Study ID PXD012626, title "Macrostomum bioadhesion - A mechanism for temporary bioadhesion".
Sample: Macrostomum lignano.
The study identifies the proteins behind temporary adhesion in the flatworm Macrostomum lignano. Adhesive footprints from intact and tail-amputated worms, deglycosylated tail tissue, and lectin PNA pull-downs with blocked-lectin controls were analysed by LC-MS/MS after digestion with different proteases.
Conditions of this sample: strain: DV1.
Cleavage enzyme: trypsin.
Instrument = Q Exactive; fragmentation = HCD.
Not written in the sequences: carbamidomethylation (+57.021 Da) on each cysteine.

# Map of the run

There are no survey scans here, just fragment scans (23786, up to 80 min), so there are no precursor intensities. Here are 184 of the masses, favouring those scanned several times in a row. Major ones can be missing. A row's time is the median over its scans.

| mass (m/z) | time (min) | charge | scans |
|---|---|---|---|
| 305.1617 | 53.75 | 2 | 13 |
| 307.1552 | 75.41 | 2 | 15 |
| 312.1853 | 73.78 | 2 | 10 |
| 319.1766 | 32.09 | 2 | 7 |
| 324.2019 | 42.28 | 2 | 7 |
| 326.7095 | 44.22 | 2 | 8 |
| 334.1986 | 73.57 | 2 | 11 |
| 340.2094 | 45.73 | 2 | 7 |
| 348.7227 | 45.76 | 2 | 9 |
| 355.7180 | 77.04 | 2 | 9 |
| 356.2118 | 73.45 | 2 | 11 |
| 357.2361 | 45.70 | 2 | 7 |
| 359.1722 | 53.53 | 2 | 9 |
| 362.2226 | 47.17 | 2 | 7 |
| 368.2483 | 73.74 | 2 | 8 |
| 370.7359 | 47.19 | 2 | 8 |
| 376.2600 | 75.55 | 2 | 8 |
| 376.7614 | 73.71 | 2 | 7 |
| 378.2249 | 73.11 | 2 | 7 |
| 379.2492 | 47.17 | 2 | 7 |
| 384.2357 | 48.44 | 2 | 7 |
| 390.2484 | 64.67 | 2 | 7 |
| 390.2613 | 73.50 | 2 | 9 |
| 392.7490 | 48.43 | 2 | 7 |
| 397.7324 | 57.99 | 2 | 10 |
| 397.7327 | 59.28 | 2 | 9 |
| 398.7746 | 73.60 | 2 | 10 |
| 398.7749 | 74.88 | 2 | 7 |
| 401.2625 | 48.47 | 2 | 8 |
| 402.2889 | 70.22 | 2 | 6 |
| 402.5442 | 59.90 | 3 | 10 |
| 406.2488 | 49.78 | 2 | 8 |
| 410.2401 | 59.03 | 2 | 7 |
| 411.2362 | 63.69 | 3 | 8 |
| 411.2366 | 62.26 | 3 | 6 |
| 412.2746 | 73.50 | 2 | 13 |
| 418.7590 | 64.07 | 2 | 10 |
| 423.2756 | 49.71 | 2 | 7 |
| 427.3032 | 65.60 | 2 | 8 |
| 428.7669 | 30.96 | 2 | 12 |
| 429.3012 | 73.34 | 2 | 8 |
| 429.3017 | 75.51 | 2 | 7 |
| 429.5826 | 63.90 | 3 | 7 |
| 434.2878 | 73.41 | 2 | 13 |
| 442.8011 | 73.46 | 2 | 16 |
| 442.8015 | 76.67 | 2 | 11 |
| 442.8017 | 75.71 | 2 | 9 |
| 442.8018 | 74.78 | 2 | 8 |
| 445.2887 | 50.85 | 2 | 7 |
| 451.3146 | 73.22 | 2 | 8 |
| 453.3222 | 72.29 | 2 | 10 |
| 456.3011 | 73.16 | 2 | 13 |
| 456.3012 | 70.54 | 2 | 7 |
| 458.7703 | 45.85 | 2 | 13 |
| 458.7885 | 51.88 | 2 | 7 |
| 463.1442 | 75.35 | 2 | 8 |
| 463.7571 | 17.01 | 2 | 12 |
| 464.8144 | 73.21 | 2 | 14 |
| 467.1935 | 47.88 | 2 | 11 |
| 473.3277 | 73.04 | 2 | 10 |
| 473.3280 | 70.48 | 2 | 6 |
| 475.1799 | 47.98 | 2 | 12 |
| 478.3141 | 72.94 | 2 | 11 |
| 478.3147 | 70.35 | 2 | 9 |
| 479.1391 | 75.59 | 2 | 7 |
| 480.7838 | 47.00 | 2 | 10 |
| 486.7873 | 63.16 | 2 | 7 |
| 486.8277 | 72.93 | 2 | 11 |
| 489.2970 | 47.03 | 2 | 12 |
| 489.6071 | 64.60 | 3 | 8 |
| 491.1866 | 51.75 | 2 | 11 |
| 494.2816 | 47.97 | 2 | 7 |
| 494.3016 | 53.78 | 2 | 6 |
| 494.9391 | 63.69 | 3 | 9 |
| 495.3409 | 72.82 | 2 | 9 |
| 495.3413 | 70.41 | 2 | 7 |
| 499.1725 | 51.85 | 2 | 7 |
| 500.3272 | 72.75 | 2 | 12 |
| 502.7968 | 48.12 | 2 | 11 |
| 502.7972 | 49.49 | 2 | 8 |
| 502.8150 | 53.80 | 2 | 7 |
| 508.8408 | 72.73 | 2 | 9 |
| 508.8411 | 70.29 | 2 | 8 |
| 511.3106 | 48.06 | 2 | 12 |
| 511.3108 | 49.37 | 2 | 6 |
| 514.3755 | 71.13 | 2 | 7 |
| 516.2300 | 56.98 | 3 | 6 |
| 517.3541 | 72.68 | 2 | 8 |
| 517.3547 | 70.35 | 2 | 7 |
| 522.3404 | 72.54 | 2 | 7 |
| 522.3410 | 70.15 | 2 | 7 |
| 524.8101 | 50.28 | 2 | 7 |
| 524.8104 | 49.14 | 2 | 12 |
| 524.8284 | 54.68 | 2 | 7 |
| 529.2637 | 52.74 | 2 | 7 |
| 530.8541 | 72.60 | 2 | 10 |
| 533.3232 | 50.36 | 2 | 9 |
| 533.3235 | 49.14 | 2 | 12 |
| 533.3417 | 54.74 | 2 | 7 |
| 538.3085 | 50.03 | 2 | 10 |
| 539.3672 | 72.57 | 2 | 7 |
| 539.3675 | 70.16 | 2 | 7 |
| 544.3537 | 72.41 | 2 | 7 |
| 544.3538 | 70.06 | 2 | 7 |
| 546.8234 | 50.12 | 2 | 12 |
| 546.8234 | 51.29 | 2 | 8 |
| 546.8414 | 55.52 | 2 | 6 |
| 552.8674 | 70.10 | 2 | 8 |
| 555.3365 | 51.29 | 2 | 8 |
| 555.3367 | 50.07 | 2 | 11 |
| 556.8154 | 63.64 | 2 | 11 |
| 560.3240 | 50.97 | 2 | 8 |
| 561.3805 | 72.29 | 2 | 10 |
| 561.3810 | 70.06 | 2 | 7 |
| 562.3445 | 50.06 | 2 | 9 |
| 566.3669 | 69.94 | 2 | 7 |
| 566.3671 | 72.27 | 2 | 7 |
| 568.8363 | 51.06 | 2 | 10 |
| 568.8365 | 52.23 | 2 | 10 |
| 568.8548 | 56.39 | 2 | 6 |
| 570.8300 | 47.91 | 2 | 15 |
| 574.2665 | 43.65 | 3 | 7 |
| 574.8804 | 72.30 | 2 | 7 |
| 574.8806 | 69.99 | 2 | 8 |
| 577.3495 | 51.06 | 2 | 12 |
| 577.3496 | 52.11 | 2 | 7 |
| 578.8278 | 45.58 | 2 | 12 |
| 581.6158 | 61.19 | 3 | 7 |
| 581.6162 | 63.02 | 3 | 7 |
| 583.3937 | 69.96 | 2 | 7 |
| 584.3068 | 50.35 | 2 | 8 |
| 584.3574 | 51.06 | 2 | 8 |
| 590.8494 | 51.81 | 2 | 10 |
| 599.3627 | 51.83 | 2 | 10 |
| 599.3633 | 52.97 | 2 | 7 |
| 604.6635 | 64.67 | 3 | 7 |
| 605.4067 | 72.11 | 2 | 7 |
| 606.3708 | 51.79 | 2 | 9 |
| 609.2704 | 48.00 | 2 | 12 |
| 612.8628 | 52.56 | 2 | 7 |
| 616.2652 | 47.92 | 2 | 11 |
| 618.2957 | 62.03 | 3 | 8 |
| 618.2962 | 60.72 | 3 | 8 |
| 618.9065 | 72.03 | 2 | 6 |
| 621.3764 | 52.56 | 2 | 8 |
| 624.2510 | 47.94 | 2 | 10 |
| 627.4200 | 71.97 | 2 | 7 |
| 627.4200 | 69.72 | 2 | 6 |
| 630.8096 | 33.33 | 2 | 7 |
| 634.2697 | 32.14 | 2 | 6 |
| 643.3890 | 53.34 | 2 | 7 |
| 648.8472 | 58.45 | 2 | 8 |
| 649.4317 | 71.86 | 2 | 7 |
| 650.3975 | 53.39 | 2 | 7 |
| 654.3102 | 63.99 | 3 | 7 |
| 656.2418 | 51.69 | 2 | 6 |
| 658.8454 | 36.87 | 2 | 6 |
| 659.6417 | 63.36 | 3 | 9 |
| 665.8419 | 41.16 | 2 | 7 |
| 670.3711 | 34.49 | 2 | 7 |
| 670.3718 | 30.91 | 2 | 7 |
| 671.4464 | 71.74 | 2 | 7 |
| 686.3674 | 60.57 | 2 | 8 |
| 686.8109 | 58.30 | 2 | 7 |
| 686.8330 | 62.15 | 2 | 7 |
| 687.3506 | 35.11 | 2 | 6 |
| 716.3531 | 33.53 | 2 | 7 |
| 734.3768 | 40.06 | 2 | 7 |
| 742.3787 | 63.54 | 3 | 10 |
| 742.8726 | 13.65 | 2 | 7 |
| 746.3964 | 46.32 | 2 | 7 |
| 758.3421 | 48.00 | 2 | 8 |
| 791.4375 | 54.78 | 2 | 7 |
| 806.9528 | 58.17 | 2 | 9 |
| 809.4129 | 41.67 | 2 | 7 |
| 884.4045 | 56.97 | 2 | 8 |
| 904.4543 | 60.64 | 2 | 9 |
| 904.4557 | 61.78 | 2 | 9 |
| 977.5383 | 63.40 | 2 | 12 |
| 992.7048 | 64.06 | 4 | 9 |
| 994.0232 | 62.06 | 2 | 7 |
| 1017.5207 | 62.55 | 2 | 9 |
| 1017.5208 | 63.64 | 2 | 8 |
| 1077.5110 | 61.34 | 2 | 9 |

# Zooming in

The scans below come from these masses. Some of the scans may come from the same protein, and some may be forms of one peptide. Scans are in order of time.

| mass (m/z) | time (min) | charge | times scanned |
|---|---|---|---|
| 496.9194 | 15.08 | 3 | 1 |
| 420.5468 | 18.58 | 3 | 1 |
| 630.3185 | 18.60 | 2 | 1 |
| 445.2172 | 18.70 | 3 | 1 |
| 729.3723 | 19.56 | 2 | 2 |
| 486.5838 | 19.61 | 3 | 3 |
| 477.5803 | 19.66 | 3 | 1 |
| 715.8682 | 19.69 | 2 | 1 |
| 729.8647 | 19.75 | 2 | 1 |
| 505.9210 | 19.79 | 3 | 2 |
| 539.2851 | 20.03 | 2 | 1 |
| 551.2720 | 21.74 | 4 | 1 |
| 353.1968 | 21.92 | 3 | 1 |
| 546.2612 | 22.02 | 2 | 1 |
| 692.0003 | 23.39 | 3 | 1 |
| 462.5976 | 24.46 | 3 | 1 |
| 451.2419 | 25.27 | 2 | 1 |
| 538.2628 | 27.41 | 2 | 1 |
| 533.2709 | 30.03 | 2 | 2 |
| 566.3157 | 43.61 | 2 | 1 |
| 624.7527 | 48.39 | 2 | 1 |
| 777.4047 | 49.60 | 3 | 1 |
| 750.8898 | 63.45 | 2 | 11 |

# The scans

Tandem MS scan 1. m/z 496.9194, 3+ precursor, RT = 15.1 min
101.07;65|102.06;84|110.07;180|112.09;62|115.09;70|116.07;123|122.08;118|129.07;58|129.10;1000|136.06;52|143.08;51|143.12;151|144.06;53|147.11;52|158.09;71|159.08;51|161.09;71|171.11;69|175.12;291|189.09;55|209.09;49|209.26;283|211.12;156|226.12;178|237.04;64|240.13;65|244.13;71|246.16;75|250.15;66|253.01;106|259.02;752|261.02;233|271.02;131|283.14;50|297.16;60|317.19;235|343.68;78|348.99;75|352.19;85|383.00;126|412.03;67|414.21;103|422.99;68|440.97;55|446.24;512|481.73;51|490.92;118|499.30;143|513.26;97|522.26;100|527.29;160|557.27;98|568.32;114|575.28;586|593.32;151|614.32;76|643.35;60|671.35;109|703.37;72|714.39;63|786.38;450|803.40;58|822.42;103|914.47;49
Candidates:
#1 AREGISGDKEEAAR | 0.99
From: Uncharacterized protein (BOX15_Mlig032047g1, A0A267GWA8)
Fragment annotation: 575.28 y5; 446.24 y4; 786.38 b8; 175.12 y1; 317.19 y3; 527.29 b5; 211.12 b2-NH3; 499.30 a5; 490.92 precursor-H2O^3; 671.35 b7; 414.21 b4; 522.26 b10^2; 557.27 y5-H2O; 513.26 b10-H2O^2; 352.19 y6^2; 102.06 imm. E; 343.68 y6-NH3^2; 614.32 b6; 246.16 y2; 703.37 y6; 158.09 y1-NH3; 112.09 imm. R-NH3; 643.35 a7; 481.73 y9^2; 914.47 b9

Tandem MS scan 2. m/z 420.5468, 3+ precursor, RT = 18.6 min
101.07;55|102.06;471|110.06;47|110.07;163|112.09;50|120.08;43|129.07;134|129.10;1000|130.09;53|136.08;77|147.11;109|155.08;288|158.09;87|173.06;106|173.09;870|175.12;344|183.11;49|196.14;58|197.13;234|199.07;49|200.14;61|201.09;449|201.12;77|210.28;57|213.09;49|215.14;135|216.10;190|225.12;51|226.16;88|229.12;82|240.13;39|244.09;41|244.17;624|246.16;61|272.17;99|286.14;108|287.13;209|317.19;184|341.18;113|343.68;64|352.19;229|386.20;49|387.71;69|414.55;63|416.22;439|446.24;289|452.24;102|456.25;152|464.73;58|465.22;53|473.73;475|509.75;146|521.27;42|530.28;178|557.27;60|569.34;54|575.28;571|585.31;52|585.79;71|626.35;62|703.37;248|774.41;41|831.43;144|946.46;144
Candidates:
#1 AEIDGAKEEAAR | 0.99
From: Uncharacterized protein (BOX15_Mlig032047g1, A0A267GWA8)
Fragment annotation: 173.09 a2; 575.28 y5; 473.73 y9^2; 102.06 imm. E; 201.09 b2; 416.22 y8^2; 175.12 y1; 446.24 y4; 703.37 y6; 352.19 y6^2; 317.19 y3; 530.28 y10^2; 831.43 y8; 946.46 y9; 129.07 int(GA); 286.14 int(IDG); 173.06 int(DG); 158.09 y1-NH3; 229.12 int(ID); 201.12 int(ID-CO); 585.79 y11-H2O^2; 387.71 y7^2; 343.68 y6-NH3^2; 414.55 precursor-H2O^3; 246.16 y2; 200.14 int(AK); 557.27 y5-H2O; 464.73 y9-H2O^2; 101.07 int(GA-CO); 465.22 y9-NH3^2; 112.09 imm. R-NH3; 521.27 y10-H2O^2; 774.41 y7; 244.09 int(DGA)
Probably co-isolated: TNAVPDPK (2+), giving 147.11 y1; 216.10 b2; 244.17 y2; 287.13 b3; 386.20 b4; 456.25 y4; 626.35 y6

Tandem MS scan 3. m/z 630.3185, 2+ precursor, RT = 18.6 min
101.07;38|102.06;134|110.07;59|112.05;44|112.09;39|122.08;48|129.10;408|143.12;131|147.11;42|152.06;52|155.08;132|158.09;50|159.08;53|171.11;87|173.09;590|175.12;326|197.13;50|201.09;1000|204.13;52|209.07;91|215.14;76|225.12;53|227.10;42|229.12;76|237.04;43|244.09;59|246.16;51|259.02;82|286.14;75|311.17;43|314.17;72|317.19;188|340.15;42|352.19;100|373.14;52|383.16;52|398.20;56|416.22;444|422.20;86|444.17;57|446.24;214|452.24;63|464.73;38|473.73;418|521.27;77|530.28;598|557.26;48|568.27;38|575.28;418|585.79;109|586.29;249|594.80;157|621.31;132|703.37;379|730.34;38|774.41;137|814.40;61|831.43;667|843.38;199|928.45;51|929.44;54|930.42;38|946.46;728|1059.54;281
Same neutral mass as scan 2, in a different charge state and at about the same time. Recurring here: that scan's y6, y6^2, y7, y8, y8^2, y9, y9^2 and y10^2.
Candidates:
#1 AEIDGAKEEAAR | 0.99
From: Uncharacterized protein (BOX15_Mlig032047g1, A0A267GWA8)
Fragment annotation: 201.09 b2; 946.46 y9; 831.43 y8; 530.28 y10^2; 173.09 a2; 416.22 y8^2; 473.73 y9^2; 575.28 y5; 703.37 y6; 175.12 y1; 1059.54 y10; 586.29 y11-NH3^2; 446.24 y4; 317.19 y3; 594.80 y11^2; 774.41 y7; 102.06 imm. E; 621.31 precursor-H2O^2; 585.79 y11-H2O^2; 352.19 y6^2; 521.27 y10-H2O^2; 229.12 int(ID); 286.14 int(IDG); 314.17 b3; 814.40 b8; 244.09 int(DGA); 929.44 y9-NH3; 246.16 y2; 928.45 y9-H2O; 158.09 y1-NH3; 112.09 imm. R-NH3; 464.73 y9-H2O^2

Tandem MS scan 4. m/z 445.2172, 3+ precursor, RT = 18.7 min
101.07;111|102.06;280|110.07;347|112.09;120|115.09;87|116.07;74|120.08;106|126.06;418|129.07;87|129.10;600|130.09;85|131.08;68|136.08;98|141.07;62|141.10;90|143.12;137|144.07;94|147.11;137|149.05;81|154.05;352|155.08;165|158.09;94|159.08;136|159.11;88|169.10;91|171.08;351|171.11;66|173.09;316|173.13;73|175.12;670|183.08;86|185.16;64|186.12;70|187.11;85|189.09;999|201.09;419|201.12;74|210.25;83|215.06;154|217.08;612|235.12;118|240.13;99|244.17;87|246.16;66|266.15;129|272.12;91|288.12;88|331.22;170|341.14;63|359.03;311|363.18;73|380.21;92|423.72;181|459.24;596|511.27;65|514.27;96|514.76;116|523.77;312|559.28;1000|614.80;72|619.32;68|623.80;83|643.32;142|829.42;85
Candidates:
#1 SEAEASVEAERR | 0.99
From: Uncharacterized protein (BOX15_Mlig032047g1, A0A267GWA8)
Fragment annotation: 559.28 y10^2; 189.09 a2; 175.12 y1; 217.08 b2; 459.24 y8^2; 201.09 int(EA); 173.09 int(EA-CO); 523.77 y9^2; 102.06 imm. E; 423.72 y7^2; 331.22 y2; 643.32 y5-NH3; 159.08 int(AS); 266.15 y4^2; 112.09 imm. R-NH3; 514.76 y9-H2O^2; 514.27 y4-NH3; 158.09 y1-NH3; 380.21 y6^2; 272.12 int(AEA); 169.10 int(SV-H2O); 288.12 b3; 159.11 int(SV-CO); 183.08 int(EA-H2O); 187.11 int(SV); 829.42 y7-NH3; 623.80 y11^2; 614.80 y11-H2O^2; 131.08 int(AS-CO); 141.07 int(AS-H2O)

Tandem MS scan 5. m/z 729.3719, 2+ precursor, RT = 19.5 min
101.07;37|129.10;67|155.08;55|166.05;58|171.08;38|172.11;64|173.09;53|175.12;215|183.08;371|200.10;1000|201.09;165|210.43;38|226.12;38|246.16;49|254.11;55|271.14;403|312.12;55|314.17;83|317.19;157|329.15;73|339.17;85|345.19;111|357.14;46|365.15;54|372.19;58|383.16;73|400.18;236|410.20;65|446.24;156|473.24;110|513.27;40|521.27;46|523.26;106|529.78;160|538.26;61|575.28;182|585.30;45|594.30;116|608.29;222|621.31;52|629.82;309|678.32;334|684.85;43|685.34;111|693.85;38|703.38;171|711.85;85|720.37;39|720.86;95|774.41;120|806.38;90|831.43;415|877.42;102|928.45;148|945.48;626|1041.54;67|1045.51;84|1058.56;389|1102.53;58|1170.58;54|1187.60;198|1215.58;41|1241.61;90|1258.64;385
Candidates:
#1 AQAELNGAKEEAAR | 0.99
From: Uncharacterized protein (BOX15_Mlig032047g1, A0A267GWA8)
Fragment annotation: 200.10 b2; 945.48 y9; 831.43 y8; 271.14 b3; 1058.56 y10; 1258.64 y12; 183.08 b2-NH3; 629.82 y12^2; 400.18 b4; 175.12 y1; 1187.60 y11; 575.28 y5; 703.38 y6; 201.09 int(AE); 529.78 y10^2; 317.19 y3; 446.24 y4; 928.45 y9-NH3; 774.41 y7; 594.30 y11^2; 685.34 y13-NH3^2; 473.24 y9^2; 720.86 precursor-NH3^2; 1241.61 y12-NH3; 314.17 int(AEL); 383.16 b4-NH3; 329.15 int(QAE); 1041.54 y10-NH3; 172.11 a2; 372.19 a4; 254.11 b3-NH3; 1170.58 y11-NH3; 173.09 int(AE-CO); 621.31 y12-NH3^2; 246.16 y2; 521.27 y10-NH3^2; 585.30 y11-H2O^2; 684.85 y13-H2O^2; 513.27 b5; 720.37 precursor-H2O^2; 693.85 y13^2; 101.07 imm. Q

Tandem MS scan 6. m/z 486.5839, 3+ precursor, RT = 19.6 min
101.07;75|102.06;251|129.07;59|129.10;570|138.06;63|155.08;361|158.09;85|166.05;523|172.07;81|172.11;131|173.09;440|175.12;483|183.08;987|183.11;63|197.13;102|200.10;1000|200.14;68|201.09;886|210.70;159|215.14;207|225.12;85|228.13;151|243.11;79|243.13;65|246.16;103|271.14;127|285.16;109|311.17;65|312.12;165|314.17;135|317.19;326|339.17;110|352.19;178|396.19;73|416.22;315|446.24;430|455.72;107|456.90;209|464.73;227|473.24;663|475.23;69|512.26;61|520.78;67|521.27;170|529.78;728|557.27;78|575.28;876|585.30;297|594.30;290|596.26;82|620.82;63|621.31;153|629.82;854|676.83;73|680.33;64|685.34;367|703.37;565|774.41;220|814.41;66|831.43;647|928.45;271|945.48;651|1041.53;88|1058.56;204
The same neutral mass as scan 5, in a different charge state and at about the same time. The peaks in common include scan 5's y7, y8, y9, y9^2, y10, y10^2, y11^2 and y12^2.
Candidates:
#1 AQAELNGAKEEAAR | 0.99
From: Uncharacterized protein (BOX15_Mlig032047g1, A0A267GWA8)
Fragment annotation: 200.10 b2; 183.08 b2-NH3; 201.09 int(AE); 575.28 y5; 629.82 y12^2; 529.78 y10^2; 473.24 y9^2; 945.48 y9; 831.43 y8; 703.37 y6; 175.12 y1; 173.09 int(AE-CO); 446.24 y4; 685.34 y13-NH3^2; 317.19 y3; 416.22 y8^2; 585.30 y11-H2O^2; 594.30 y11^2; 928.45 y9-NH3; 102.06 imm. E; 464.73 y9-NH3^2; 774.41 y7; 215.14 int(EL-CO); 1058.56 y10; 352.19 y6^2; 521.27 y10-NH3^2; 621.31 y12-NH3^2; 228.13 int(LN); 314.17 int(AEL); 172.11 a2; 271.14 b3; 285.16 int(LNG); 246.16 y2; 1041.53 y10-NH3; 225.12 int(EL-H2O); 158.09 y1-NH3; 172.07 int(NG); 243.11 int(NGA); 557.27 y5-H2O; 101.07 imm. Q; 200.14 int(AK); 520.78 y10-H2O^2; 814.41 y8-NH3; 243.13 int(EL); 620.82 y12-H2O^2; 129.07 int(GA)

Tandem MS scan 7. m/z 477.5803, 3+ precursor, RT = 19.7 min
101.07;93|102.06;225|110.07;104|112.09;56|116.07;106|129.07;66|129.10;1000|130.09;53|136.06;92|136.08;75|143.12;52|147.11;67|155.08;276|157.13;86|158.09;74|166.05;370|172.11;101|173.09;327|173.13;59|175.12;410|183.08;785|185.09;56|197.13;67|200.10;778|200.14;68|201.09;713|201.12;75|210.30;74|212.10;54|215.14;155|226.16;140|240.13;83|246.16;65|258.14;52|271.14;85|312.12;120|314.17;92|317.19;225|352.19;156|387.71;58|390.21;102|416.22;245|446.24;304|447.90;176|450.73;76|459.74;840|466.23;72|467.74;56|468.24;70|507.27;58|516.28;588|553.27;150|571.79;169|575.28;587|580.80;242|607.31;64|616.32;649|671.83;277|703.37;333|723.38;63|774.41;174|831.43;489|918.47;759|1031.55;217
Candidates:
#1 AQAELSGAKEEAAR | 0.99
From: Uncharacterized protein (BOX15_Mlig032047g1, A0A267GWA8)
Fragment annotation: 459.74 y9^2; 183.08 b2-NH3; 200.10 b2; 918.47 y9; 201.09 int(AE); 616.32 y12^2; 516.28 y10^2; 575.28 y5; 831.43 y8; 175.12 y1; 703.37 y6; 173.09 int(AE-CO); 446.24 y4; 671.83 y13-NH3^2; 416.22 y8^2; 580.80 y11^2; 317.19 y3; 102.06 imm. E; 1031.55 y10; 774.41 y7; 571.79 y11-H2O^2; 352.19 y6^2; 172.11 a2; 101.07 imm. Q; 314.17 int(AEL); 271.14 b3; 240.13 int(KE-H2O); 450.73 y9-H2O^2; 201.12 int(LS); 158.09 y1-NH3; 200.14 int(AK); 129.07 int(GA); 246.16 y2; 607.31 y12-H2O^2; 173.13 int(LS-CO); 507.27 y10-H2O^2; 387.71 y7^2; 112.09 imm. R-NH3; 258.14 int(KE)

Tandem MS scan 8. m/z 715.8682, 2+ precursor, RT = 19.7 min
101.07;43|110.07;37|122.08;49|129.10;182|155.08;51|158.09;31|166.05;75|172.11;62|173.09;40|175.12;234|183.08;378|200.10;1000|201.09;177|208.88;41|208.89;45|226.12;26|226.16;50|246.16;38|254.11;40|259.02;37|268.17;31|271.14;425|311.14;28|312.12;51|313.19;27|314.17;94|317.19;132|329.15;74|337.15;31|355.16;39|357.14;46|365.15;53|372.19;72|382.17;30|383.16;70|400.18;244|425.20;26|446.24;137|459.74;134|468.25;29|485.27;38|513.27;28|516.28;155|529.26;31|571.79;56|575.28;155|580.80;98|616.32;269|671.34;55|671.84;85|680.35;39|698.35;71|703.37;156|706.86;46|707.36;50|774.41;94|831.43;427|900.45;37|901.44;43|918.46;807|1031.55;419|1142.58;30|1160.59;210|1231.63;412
The same neutral mass as scan 7, at another charge and at about the same time. The peaks in common include scan 7's y7, y8, y9, y9^2, y10, y10^2, y11^2 and y12^2.
Candidates:
#1 AQAELSGAKEEAAR | 0.99
From: Uncharacterized protein (BOX15_Mlig032047g1, A0A267GWA8)
Fragment annotation: 200.10 b2; 918.46 y9; 831.43 y8; 271.14 b3; 1031.55 y10; 1231.63 y12; 183.08 b2-NH3; 616.32 y12^2; 400.18 b4; 175.12 y1; 1160.59 y11; 201.09 int(AE); 703.37 y6; 575.28 y5; 516.28 y10^2; 446.24 y4; 459.74 y9^2; 317.19 y3; 580.80 y11^2; 314.17 int(AEL); 774.41 y7; 671.84 y13-NH3^2; 329.15 int(QAE); 372.19 a4; 383.16 b4-NH3; 172.11 a2; 571.79 y11-H2O^2; 671.34 y13-H2O^2; 707.36 precursor-H2O^2 13C; 706.86 precursor-H2O^2; 901.44 y9-NH3; 101.07 imm. Q; 173.09 int(AE-CO); 254.11 b3-NH3; 680.35 y13^2; 246.16 y2; 485.27 a5; 900.45 y9-H2O; 158.09 y1-NH3; 1142.58 y11-H2O; 382.17 b4-H2O; 513.27 b5; 311.14 int(QAE-H2O)

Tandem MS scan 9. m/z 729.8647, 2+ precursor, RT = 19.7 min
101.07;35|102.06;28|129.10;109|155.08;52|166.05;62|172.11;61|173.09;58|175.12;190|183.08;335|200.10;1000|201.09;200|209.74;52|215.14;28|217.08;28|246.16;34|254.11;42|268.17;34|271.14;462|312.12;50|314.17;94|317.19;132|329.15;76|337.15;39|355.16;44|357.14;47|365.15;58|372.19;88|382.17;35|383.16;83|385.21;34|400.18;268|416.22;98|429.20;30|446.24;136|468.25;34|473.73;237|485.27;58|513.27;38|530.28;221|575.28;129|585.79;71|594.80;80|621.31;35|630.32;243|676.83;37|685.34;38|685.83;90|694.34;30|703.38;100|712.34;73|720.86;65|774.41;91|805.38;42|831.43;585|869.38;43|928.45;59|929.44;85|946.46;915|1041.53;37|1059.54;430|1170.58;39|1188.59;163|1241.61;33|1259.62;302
Compared with scan 6, the neutral mass is about 0.98 Da heavier. The peaks in common include that scan's y2, y3, y4, y5, y6, y7, y8 and y8^2. Moved by the same mass, divided by the ion's charge: that scan's y9 to 946.46, y9^2 to 473.73, y10 to 1059.54, y10^2 to 530.28, y11^2 to 594.80.
Candidates:
#1 AQAELN[Deamidated]GAKEEAAR | 0.99
From: Uncharacterized protein (BOX15_Mlig032047g1, A0A267GWA8)
Fragment annotation: 200.10 b2; 946.46 y9; 831.43 y8; 271.14 b3; 1059.54 y10; 183.08 b2-NH3; 1259.62 y12; 400.18 b4; 630.32 y12^2; 473.73 y9^2; 530.28 y10^2; 201.09 int(AE); 175.12 y1; 1188.59 y11; 446.24 y4; 317.19 y3; 575.28 y5; 703.38 y6; 416.22 y8^2; 314.17 int(AEL); 774.41 y7; 685.83 y13-NH3^2; 372.19 a4; 929.44 y9-NH3; 383.16 b4-NH3; 594.80 y11^2; 329.15 int(QAE); 585.79 y11-H2O^2; 720.86 precursor-H2O^2; 172.11 a2; 928.45 y9-H2O; 173.09 int(AE-CO); 485.27 a5; 254.11 b3-NH3; 1170.58 y11-H2O; 513.27 b5; 685.34 y13-H2O^2; 1041.53 y10-H2O; 101.07 imm. Q; 382.17 b4-H2O; 621.31 y12-H2O^2; 246.16 y2; 1241.61 y12-H2O; 429.20 int(AELN[Deamidated]); 694.34 y13^2; 102.06 imm. E

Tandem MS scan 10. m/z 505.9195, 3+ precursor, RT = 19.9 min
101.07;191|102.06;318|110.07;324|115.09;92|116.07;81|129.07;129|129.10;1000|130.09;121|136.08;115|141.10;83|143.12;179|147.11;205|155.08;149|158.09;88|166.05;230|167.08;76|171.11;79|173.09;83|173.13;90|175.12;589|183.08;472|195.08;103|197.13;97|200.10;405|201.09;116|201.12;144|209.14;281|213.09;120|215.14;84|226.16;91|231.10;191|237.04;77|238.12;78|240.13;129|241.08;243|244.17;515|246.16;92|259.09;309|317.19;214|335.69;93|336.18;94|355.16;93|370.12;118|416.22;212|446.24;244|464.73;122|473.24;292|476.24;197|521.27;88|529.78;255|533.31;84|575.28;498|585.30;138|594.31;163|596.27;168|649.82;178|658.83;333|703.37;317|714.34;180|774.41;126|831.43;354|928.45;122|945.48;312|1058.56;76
Candidates:
#1 AQEELNGAKEEAAR | 0.99
From: a variant or close relative of Uncharacterized protein (BOX15_Mlig032047g1, A0A267GWA8)
Fragment annotation: 175.12 y1; 575.28 y5; 183.08 b2-NH3; 200.10 b2; 831.43 y8; 658.83 y12^2; 102.06 imm. E; 703.37 y6; 945.48 y9; 259.09 int(EE); 473.24 y9^2; 529.78 y10^2; 446.24 y4; 241.08 int(EE-H2O); 317.19 y3; 416.22 y8^2; 231.10 int(EE-CO); 101.07 imm. Q; 714.34 y13-NH3^2; 649.82 y12-H2O^2; 594.31 y11^2; 585.30 y11-H2O^2; 129.07 int(GA); 774.41 y7; 928.45 y9-NH3; 464.73 y9-NH3^2; 201.09 int(EA); 246.16 y2; 521.27 y10-NH3^2; 158.09 y1-NH3; 173.09 int(EA-CO); 1058.56 y10

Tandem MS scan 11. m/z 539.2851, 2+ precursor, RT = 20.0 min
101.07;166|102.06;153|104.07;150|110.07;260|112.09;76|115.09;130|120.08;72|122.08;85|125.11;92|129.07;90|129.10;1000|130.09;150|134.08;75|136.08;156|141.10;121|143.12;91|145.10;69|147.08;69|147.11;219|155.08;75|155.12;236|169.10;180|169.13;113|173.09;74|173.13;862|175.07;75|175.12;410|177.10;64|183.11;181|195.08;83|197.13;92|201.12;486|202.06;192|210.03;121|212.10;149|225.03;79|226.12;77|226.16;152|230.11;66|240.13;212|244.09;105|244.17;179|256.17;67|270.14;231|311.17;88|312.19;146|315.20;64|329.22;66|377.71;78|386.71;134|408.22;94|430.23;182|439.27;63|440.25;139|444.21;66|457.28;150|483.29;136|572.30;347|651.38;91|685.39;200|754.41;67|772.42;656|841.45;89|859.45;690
Candidates: no confident match

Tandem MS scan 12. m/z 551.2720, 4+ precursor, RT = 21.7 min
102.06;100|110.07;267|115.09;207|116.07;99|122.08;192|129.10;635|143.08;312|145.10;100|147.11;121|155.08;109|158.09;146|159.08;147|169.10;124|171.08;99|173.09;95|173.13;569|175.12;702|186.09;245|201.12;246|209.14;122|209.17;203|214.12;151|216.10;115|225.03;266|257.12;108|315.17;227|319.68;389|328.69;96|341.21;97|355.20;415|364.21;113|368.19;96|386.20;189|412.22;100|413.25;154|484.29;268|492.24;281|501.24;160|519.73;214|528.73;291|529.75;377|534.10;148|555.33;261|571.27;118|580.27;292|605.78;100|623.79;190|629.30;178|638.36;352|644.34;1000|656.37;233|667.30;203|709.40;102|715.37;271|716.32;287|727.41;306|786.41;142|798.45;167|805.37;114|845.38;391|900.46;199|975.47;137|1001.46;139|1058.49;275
Candidates:
#1 KAAAAAATAAASSTGGVESHSTER | 0.90
From: Uncharacterized protein (BOX15_Mlig032047g1, A0A267GWA8)
Fragment annotation: 175.12 y1; 355.20 b9-H2O^2; 845.38 y7; 319.68 b8-H2O^2; 529.75 y10^2; 638.36 b8-H2O; 143.08 int(AA); 727.41 b9; 580.27 y11^2; 492.24 y4; 1058.49 y10; 484.29 b6; 110.07 imm. H; 555.33 b7; 656.37 b8; 315.17 int(AAAT); 115.09 int(AA-CO); 667.30 y13^2; 623.79 y12^2; 629.30 y5; 798.45 b10; 501.24 y9^2; 413.25 b5; 214.12 int(AAA); 159.08 int(AS); 158.09 y1-NH3; 1001.46 y9; 571.27 y11-H2O^2; 216.10 int(TGG); 364.21 b9^2; 155.08 int(AT-H2O); 709.40 b9-H2O; 102.06 imm. E; 145.10 int(AT-CO); 328.69 b8^2; 173.09 int(AT)

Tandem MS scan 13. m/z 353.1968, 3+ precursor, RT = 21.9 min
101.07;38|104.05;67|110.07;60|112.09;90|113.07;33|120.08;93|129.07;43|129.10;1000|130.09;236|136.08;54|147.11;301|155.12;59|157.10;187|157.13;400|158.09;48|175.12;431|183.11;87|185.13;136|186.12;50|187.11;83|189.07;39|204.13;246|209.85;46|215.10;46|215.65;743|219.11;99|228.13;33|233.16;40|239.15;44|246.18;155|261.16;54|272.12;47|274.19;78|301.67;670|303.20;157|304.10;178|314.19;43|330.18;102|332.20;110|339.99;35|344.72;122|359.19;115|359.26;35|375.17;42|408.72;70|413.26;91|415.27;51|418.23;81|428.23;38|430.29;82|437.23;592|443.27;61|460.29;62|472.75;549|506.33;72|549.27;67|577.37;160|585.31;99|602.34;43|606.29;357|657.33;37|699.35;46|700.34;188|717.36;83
Candidates:
#1 LAGVDGDVRR | 0.99
From: Uncharacterized protein (BOX15_Mlig032047g1, A0A267GWA8)
Fragment annotation: 129.10 int(GV-CO); 215.65 y3^2; 301.67 y5^2; 437.23 y8^2; 472.75 y9^2; 175.12 y1; 157.13 a2; 700.34 y6-NH3; 157.10 int(GV); 185.13 b2; 359.19 y6^2; 585.31 y5-NH3; 413.26 y3-NH3; 112.09 imm. R-NH3; 187.11 int(VD-CO); 717.36 y6; 430.29 y3; 408.72 y7^2; 158.09 y1-NH3; 272.12 int(GVD); 215.10 int(VD); 699.35 y6-H2O; 602.34 y5; 129.07 int(AG); 314.19 y2-NH3; 428.23 y8-H2O^2; 101.07 int(AG-CO); 228.13 int(AGV)

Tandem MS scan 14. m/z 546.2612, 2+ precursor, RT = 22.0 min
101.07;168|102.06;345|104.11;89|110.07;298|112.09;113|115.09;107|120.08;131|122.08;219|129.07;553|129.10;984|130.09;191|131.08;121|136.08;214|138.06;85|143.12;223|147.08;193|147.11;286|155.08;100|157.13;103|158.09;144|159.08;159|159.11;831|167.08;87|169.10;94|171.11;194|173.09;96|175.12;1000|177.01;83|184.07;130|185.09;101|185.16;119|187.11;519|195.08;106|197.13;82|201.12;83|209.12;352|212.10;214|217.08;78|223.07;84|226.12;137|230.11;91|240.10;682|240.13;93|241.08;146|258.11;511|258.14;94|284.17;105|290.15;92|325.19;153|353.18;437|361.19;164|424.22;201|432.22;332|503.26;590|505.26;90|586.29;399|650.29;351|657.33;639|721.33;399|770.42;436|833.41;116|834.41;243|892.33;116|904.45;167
Candidates:
#1 EQLAM[Oxidation]AAADR | 0.99
From: Uncharacterized protein (BOX15_Mlig032047g1, A0A267GWA8)
Fragment annotation: 175.12 y1; 240.10 b2-H2O; 657.33 y7-CH4SO; 503.26 y5; 258.11 b2; 353.18 b3-H2O; 770.42 y8-CH4SO; 721.33 y7; 586.29 y6-CH4SO; 650.29 y6; 102.06 a1; 432.22 y4; 834.41 y8; 424.22 b4-H2O; 101.07 imm. Q; 361.19 y3; 241.08 b2-NH3; 158.09 y1-NH3; 112.09 imm. R-NH3; 290.15 y2; 230.11 a2

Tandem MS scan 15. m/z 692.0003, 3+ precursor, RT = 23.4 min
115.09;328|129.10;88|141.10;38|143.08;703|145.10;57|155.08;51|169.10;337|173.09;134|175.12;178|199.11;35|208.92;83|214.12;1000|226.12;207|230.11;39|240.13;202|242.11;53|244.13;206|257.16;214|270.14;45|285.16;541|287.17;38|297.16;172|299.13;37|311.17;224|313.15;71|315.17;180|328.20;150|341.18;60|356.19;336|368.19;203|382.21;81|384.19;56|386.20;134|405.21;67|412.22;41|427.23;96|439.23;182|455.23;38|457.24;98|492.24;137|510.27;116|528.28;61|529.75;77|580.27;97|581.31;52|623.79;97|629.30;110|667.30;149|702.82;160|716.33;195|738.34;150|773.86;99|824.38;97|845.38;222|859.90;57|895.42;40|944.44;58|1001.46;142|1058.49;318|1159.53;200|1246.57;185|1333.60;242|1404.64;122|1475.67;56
Compared with scan 12, the neutral mass is about 128.08 Da lighter. Shared peaks include scan 12's y5, y7, y9, y10, y10^2, y11^2, y12^2 and y13^2.
Candidates:
#1 AAAAAATAAASSTGGVESHSTER | 0.99
From: Uncharacterized protein (BOX15_Mlig032047g1, A0A267GWA8)
Fragment annotation: 214.12 b3; 143.08 b2; 285.16 b4; 356.19 b5; 115.09 a2; 1058.49 y10; 1333.60 y13; 845.38 y7; 257.16 a4; 226.12 int(AAT-H2O); 244.13 int(AAT); 1159.53 y11; 716.33 y6; 1246.57 y12; 315.17 int(AAAT); 175.12 y1; 702.82 y14^2; 738.34 y15^2; 328.20 a5; 667.30 y13^2; 1001.46 y9; 492.24 y4; 173.09 int(AT); 1404.64 y14; 510.27 b7-H2O; 629.30 y5; 773.86 y16^2; 824.38 y17^2; 580.27 y11^2; 623.79 y12^2; 427.23 b6; 529.75 y10^2; 405.21 y3; 528.28 b7; 944.44 y8; 859.90 y18^2; 145.10 int(AT-CO); 1475.67 y15; 581.31 b8-H2O; 155.08 int(AT-H2O); 895.42 y19^2; 230.11 int(AAS)

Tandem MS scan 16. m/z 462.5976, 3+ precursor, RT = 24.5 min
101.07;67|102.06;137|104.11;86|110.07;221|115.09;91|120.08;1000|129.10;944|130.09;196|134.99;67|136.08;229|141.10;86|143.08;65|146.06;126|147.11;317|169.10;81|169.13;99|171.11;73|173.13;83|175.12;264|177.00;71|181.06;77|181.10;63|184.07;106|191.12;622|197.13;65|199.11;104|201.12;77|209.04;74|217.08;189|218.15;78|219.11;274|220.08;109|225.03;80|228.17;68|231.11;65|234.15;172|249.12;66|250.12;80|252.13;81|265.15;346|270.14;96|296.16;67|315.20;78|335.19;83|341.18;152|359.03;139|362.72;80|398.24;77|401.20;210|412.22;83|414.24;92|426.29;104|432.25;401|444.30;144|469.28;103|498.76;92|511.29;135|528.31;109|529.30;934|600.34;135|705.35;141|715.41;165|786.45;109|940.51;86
Candidates:
#1 AFVKPTAAAPPTSK | 0.99
From: Uncharacterized protein (BOX15_Mlig032047g1, A0A267GWA8)
Fragment annotation: 120.08 imm. F; 129.10 y1-H2O; 529.30 y5; 191.12 a2; 432.25 y4; 265.15 y5^2; 147.11 y1; 219.11 b2; 130.09 y1-NH3; 234.15 y2; 715.41 b7; 341.18 int(PTAA); 511.29 y5-H2O; 600.34 y6; 786.45 b8; 199.11 int(PT); 270.14 int(PTA); 414.24 y4-H2O; 115.09 int(AA-CO); 940.51 y10; 141.10 int(AP-CO); 412.22 int(PTAAA); 335.19 y3; 252.13 int(PTA-H2O); 169.10 int(AP); 398.24 int(KPTA); 171.11 int(PT-CO); 228.17 int(VK); 296.16 int(PPT); 143.08 int(AA); 181.10 int(PT-H2O)

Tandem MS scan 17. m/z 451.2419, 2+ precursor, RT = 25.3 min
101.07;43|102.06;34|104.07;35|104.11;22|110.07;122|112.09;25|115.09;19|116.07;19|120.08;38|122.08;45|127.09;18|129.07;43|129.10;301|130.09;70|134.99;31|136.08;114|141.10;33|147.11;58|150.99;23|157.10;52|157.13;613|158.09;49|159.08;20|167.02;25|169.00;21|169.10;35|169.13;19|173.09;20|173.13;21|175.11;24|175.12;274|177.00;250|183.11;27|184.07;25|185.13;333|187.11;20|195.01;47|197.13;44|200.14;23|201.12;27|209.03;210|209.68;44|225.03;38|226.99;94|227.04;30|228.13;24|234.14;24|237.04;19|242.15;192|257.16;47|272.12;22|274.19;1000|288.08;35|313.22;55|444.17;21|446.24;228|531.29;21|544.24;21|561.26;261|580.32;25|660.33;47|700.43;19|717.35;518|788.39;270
Compared with scan 13, the neutral mass is about 156.10 Da lighter. Recurring here: that scan's b2 and y1. Shifted by that mass: that scan's y3 to 274.19 (y2 here), y5 to 446.24 (y4 here), y6 to 561.26 (y5 here).
Candidates:
#1 LAGVDGDVR | 0.99
From: Uncharacterized protein (BOX15_Mlig032047g1, A0A267GWA8)
Fragment annotation: 274.19 y2; 157.13 a2; 717.35 y7; 185.13 b2; 129.10 int(GV-CO); 175.12 y1; 788.39 y8; 561.26 y5; 446.24 y4; 242.15 b3; 157.10 int(GV); 158.09 y1-NH3; 660.33 y6; 257.16 y2-NH3; 129.07 int(AG); 101.07 int(AG-CO); 288.08 int(DGD); 112.09 imm. R-NH3; 228.13 int(AGV); 272.12 int(GVD); 544.24 y5-NH3

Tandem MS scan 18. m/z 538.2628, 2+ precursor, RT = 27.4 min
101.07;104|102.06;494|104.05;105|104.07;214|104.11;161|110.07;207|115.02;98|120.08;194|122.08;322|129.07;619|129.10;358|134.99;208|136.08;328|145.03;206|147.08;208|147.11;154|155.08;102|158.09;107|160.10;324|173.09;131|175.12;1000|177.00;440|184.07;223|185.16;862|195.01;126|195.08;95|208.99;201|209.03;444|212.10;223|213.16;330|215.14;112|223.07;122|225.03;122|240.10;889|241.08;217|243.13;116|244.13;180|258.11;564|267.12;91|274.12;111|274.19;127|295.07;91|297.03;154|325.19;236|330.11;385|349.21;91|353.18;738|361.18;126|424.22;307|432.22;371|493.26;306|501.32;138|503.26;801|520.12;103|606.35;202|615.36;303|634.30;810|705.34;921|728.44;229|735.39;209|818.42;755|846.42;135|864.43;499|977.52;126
Compared with scan 14, the neutral mass is about 16.00 Da lighter. The peaks in common include scan 14's b2, y1, y3, y4 and y5. Shifted by that mass: that scan's y6 to 634.30, y7 to 705.34, y8 to 818.42.
Candidates:
#1 EQLAMAAADR | 0.99
From: Uncharacterized protein (BOX15_Mlig032047g1, A0A267GWA8)
Fragment annotation: 175.12 y1; 705.34 y7; 240.10 b2-H2O; 634.30 y6; 503.26 y5; 818.42 y8; 353.18 b3-H2O; 258.11 b2; 102.06 a1; 432.22 y4; 424.22 b4-H2O; 241.08 b2-NH3; 361.18 y3; 274.12 int(AMA); 158.09 y1-NH3; 104.05 imm. M; 101.07 imm. Q

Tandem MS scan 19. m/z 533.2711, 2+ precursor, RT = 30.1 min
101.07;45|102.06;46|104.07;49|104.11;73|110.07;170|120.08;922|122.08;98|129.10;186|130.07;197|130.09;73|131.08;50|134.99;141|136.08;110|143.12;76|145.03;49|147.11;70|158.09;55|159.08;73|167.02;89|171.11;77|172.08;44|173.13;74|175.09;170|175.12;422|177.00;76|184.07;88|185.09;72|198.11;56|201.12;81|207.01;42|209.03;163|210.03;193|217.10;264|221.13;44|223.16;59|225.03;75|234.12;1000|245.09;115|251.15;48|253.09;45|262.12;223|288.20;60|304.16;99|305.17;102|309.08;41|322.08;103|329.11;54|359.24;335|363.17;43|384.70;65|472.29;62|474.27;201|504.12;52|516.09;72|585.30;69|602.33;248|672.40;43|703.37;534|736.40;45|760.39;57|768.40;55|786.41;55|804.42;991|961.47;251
Candidates:
#1 NFTTQDALR | 0.99
From: Uncharacterized protein (BOX15_Mlig032047g1, A0A267GWA8)
Fragment annotation: 234.12 a2; 804.42 y7; 120.08 imm. F; 703.37 y6; 175.12 y1; 359.24 y3; 602.33 y5; 262.12 b2; 474.27 y4; 245.09 b2-NH3; 585.30 y5-NH3; 288.20 y2; 158.09 y1-NH3; 786.41 y7-H2O; 101.07 imm. Q; 363.17 b3

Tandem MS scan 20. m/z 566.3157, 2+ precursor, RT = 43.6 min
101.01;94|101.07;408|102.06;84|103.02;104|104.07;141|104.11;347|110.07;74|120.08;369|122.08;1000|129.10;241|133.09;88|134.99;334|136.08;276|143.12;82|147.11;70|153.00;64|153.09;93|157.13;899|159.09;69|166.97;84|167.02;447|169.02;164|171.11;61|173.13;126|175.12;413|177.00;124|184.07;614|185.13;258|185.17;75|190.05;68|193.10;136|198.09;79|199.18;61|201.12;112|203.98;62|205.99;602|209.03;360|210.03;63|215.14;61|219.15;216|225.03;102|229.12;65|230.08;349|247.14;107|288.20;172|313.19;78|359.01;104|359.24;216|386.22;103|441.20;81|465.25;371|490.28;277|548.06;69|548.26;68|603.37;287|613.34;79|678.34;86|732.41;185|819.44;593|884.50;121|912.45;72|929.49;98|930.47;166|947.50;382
Candidates:
#1 AIQSELMALR | 0.99
From: Uncharacterized protein (BOX15_Mlig032047g1, A0A267GWA8)
Fragment annotation: 157.13 a2; 819.44 y7; 175.12 y1; 101.07 imm. Q; 947.50 y8; 465.25 y8-H2O^2; 603.37 y5; 490.28 y4; 185.13 b2; 359.24 y3; 732.41 y6; 288.20 y2; 930.47 y8-NH3; 929.49 y8-H2O; 102.06 imm. E; 313.19 b3

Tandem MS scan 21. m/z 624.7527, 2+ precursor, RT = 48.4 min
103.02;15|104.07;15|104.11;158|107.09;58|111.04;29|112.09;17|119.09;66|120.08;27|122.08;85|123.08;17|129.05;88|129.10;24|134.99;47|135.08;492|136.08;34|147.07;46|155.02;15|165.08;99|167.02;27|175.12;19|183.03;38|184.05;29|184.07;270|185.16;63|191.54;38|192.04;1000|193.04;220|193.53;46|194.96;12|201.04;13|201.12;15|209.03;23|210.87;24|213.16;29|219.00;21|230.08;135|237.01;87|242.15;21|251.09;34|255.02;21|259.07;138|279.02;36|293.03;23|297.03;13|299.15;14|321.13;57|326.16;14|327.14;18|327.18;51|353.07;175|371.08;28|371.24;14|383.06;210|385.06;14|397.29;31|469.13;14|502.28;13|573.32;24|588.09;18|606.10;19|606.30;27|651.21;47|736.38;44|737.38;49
Candidates: unidentified

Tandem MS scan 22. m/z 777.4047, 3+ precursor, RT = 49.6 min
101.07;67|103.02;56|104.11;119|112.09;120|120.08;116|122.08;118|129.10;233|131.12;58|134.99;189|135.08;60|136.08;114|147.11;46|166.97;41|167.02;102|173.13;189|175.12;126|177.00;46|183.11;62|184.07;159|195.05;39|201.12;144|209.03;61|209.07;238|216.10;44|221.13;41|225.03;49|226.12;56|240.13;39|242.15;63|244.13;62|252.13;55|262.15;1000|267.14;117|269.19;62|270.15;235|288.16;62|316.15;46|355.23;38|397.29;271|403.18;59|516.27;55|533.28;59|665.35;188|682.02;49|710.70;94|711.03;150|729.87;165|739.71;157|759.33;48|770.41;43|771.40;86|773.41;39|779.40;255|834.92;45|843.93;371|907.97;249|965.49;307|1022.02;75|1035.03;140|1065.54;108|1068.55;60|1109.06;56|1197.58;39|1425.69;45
Candidates:
#1 LSSLDKEVEGLQQALADRDSR | 0.99
From: Uncharacterized protein (BOX15_Mlig032047g1, A0A267GWA8)
Fragment annotation: 262.15 y2; 843.93 y15^2; 965.49 y17^2; 779.40 y14^2; 907.97 y16^2; 270.15 b3-H2O; 173.13 a2; 665.35 y12^2; 729.87 y13^2; 739.71 y20^3; 711.03 y19^3 13C; 201.12 b2; 1035.03 b19^2; 175.12 y1; 112.09 imm. R-NH3; 267.14 y4^2; 1065.54 y19^2; 710.70 y19^3; 771.40 precursor-H2O^3; 1022.02 y18^2; 101.07 imm. Q; 242.15 int(LQ); 183.11 b2-H2O; 244.13 int(DK); 288.16 b3; 403.18 int(SSLD); 533.28 y4; 1109.06 y20^2; 516.27 b5; 316.15 int(SLD); 834.92 y15-H2O^2; 773.41 b7

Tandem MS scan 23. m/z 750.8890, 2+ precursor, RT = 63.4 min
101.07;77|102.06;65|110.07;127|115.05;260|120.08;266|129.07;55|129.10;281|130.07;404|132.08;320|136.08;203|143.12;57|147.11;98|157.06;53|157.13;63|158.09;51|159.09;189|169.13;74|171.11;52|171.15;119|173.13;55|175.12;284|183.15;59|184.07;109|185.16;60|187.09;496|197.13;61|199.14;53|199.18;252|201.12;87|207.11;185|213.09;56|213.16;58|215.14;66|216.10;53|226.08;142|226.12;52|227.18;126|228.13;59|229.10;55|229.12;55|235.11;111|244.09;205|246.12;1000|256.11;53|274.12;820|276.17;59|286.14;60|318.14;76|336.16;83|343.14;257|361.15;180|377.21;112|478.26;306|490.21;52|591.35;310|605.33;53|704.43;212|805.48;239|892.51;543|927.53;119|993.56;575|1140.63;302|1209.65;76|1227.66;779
Candidates: no peptide assigned

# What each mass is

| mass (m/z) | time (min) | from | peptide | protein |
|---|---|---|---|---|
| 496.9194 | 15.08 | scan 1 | AREGISGDKEEAAR | Uncharacterized protein (A0A267GWA8) |
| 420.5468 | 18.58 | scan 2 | AEIDGAKEEAAR | Uncharacterized protein (A0A267GWA8) |
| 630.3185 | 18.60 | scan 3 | AEIDGAKEEAAR | Uncharacterized protein (A0A267GWA8) |
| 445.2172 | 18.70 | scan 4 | SEAEASVEAERR | Uncharacterized protein (A0A267GWA8) |
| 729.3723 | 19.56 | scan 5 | AQAELNGAKEEAAR | Uncharacterized protein (A0A267GWA8) |
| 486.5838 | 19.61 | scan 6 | AQAELNGAKEEAAR | Uncharacterized protein (A0A267GWA8) |
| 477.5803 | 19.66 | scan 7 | AQAELSGAKEEAAR | Uncharacterized protein (A0A267GWA8) |
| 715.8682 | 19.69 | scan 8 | AQAELSGAKEEAAR | Uncharacterized protein (A0A267GWA8) |
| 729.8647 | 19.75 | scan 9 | AQAELN[Deamidated]GAKEEAAR | Uncharacterized protein (A0A267GWA8) |
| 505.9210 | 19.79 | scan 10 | AQEELNGAKEEAAR | a variant or close relative of Uncharacterized protein (A0A267GWA8) |
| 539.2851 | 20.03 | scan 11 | no label | - |
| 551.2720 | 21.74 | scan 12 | KAAAAAATAAASSTGGVESHSTER | Uncharacterized protein (A0A267GWA8) |
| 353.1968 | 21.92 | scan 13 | LAGVDGDVRR | Uncharacterized protein (A0A267GWA8) |
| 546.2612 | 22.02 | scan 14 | EQLAM[Oxidation]AAADR | Uncharacterized protein (A0A267GWA8) |
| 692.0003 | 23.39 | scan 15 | AAAAAATAAASSTGGVESHSTER | Uncharacterized protein (A0A267GWA8) |
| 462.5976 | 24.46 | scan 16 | AFVKPTAAAPPTSK | Uncharacterized protein (A0A267GWA8) |
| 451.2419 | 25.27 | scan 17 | LAGVDGDVR | Uncharacterized protein (A0A267GWA8) |
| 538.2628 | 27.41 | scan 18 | EQLAMAAADR | Uncharacterized protein (A0A267GWA8) |
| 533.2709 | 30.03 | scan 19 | NFTTQDALR | Uncharacterized protein (A0A267GWA8) |
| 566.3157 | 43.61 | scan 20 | AIQSELMALR | Uncharacterized protein (A0A267GWA8) |
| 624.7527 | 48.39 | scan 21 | no label | - |
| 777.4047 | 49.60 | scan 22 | LSSLDKEVEGLQQALADRDSR | Uncharacterized protein (A0A267GWA8) |
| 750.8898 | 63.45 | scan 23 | no label | - |

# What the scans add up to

- Scans 1, 2, 3, 4, 5, 6, 7, 8, 9, 10, 12, 13, 14, 15, 16, 17, 18, 19, 20 and 22: 15 peptides of Uncharacterized protein (BOX15_Mlig032047g1, A0A267GWA8) or of its close relatives.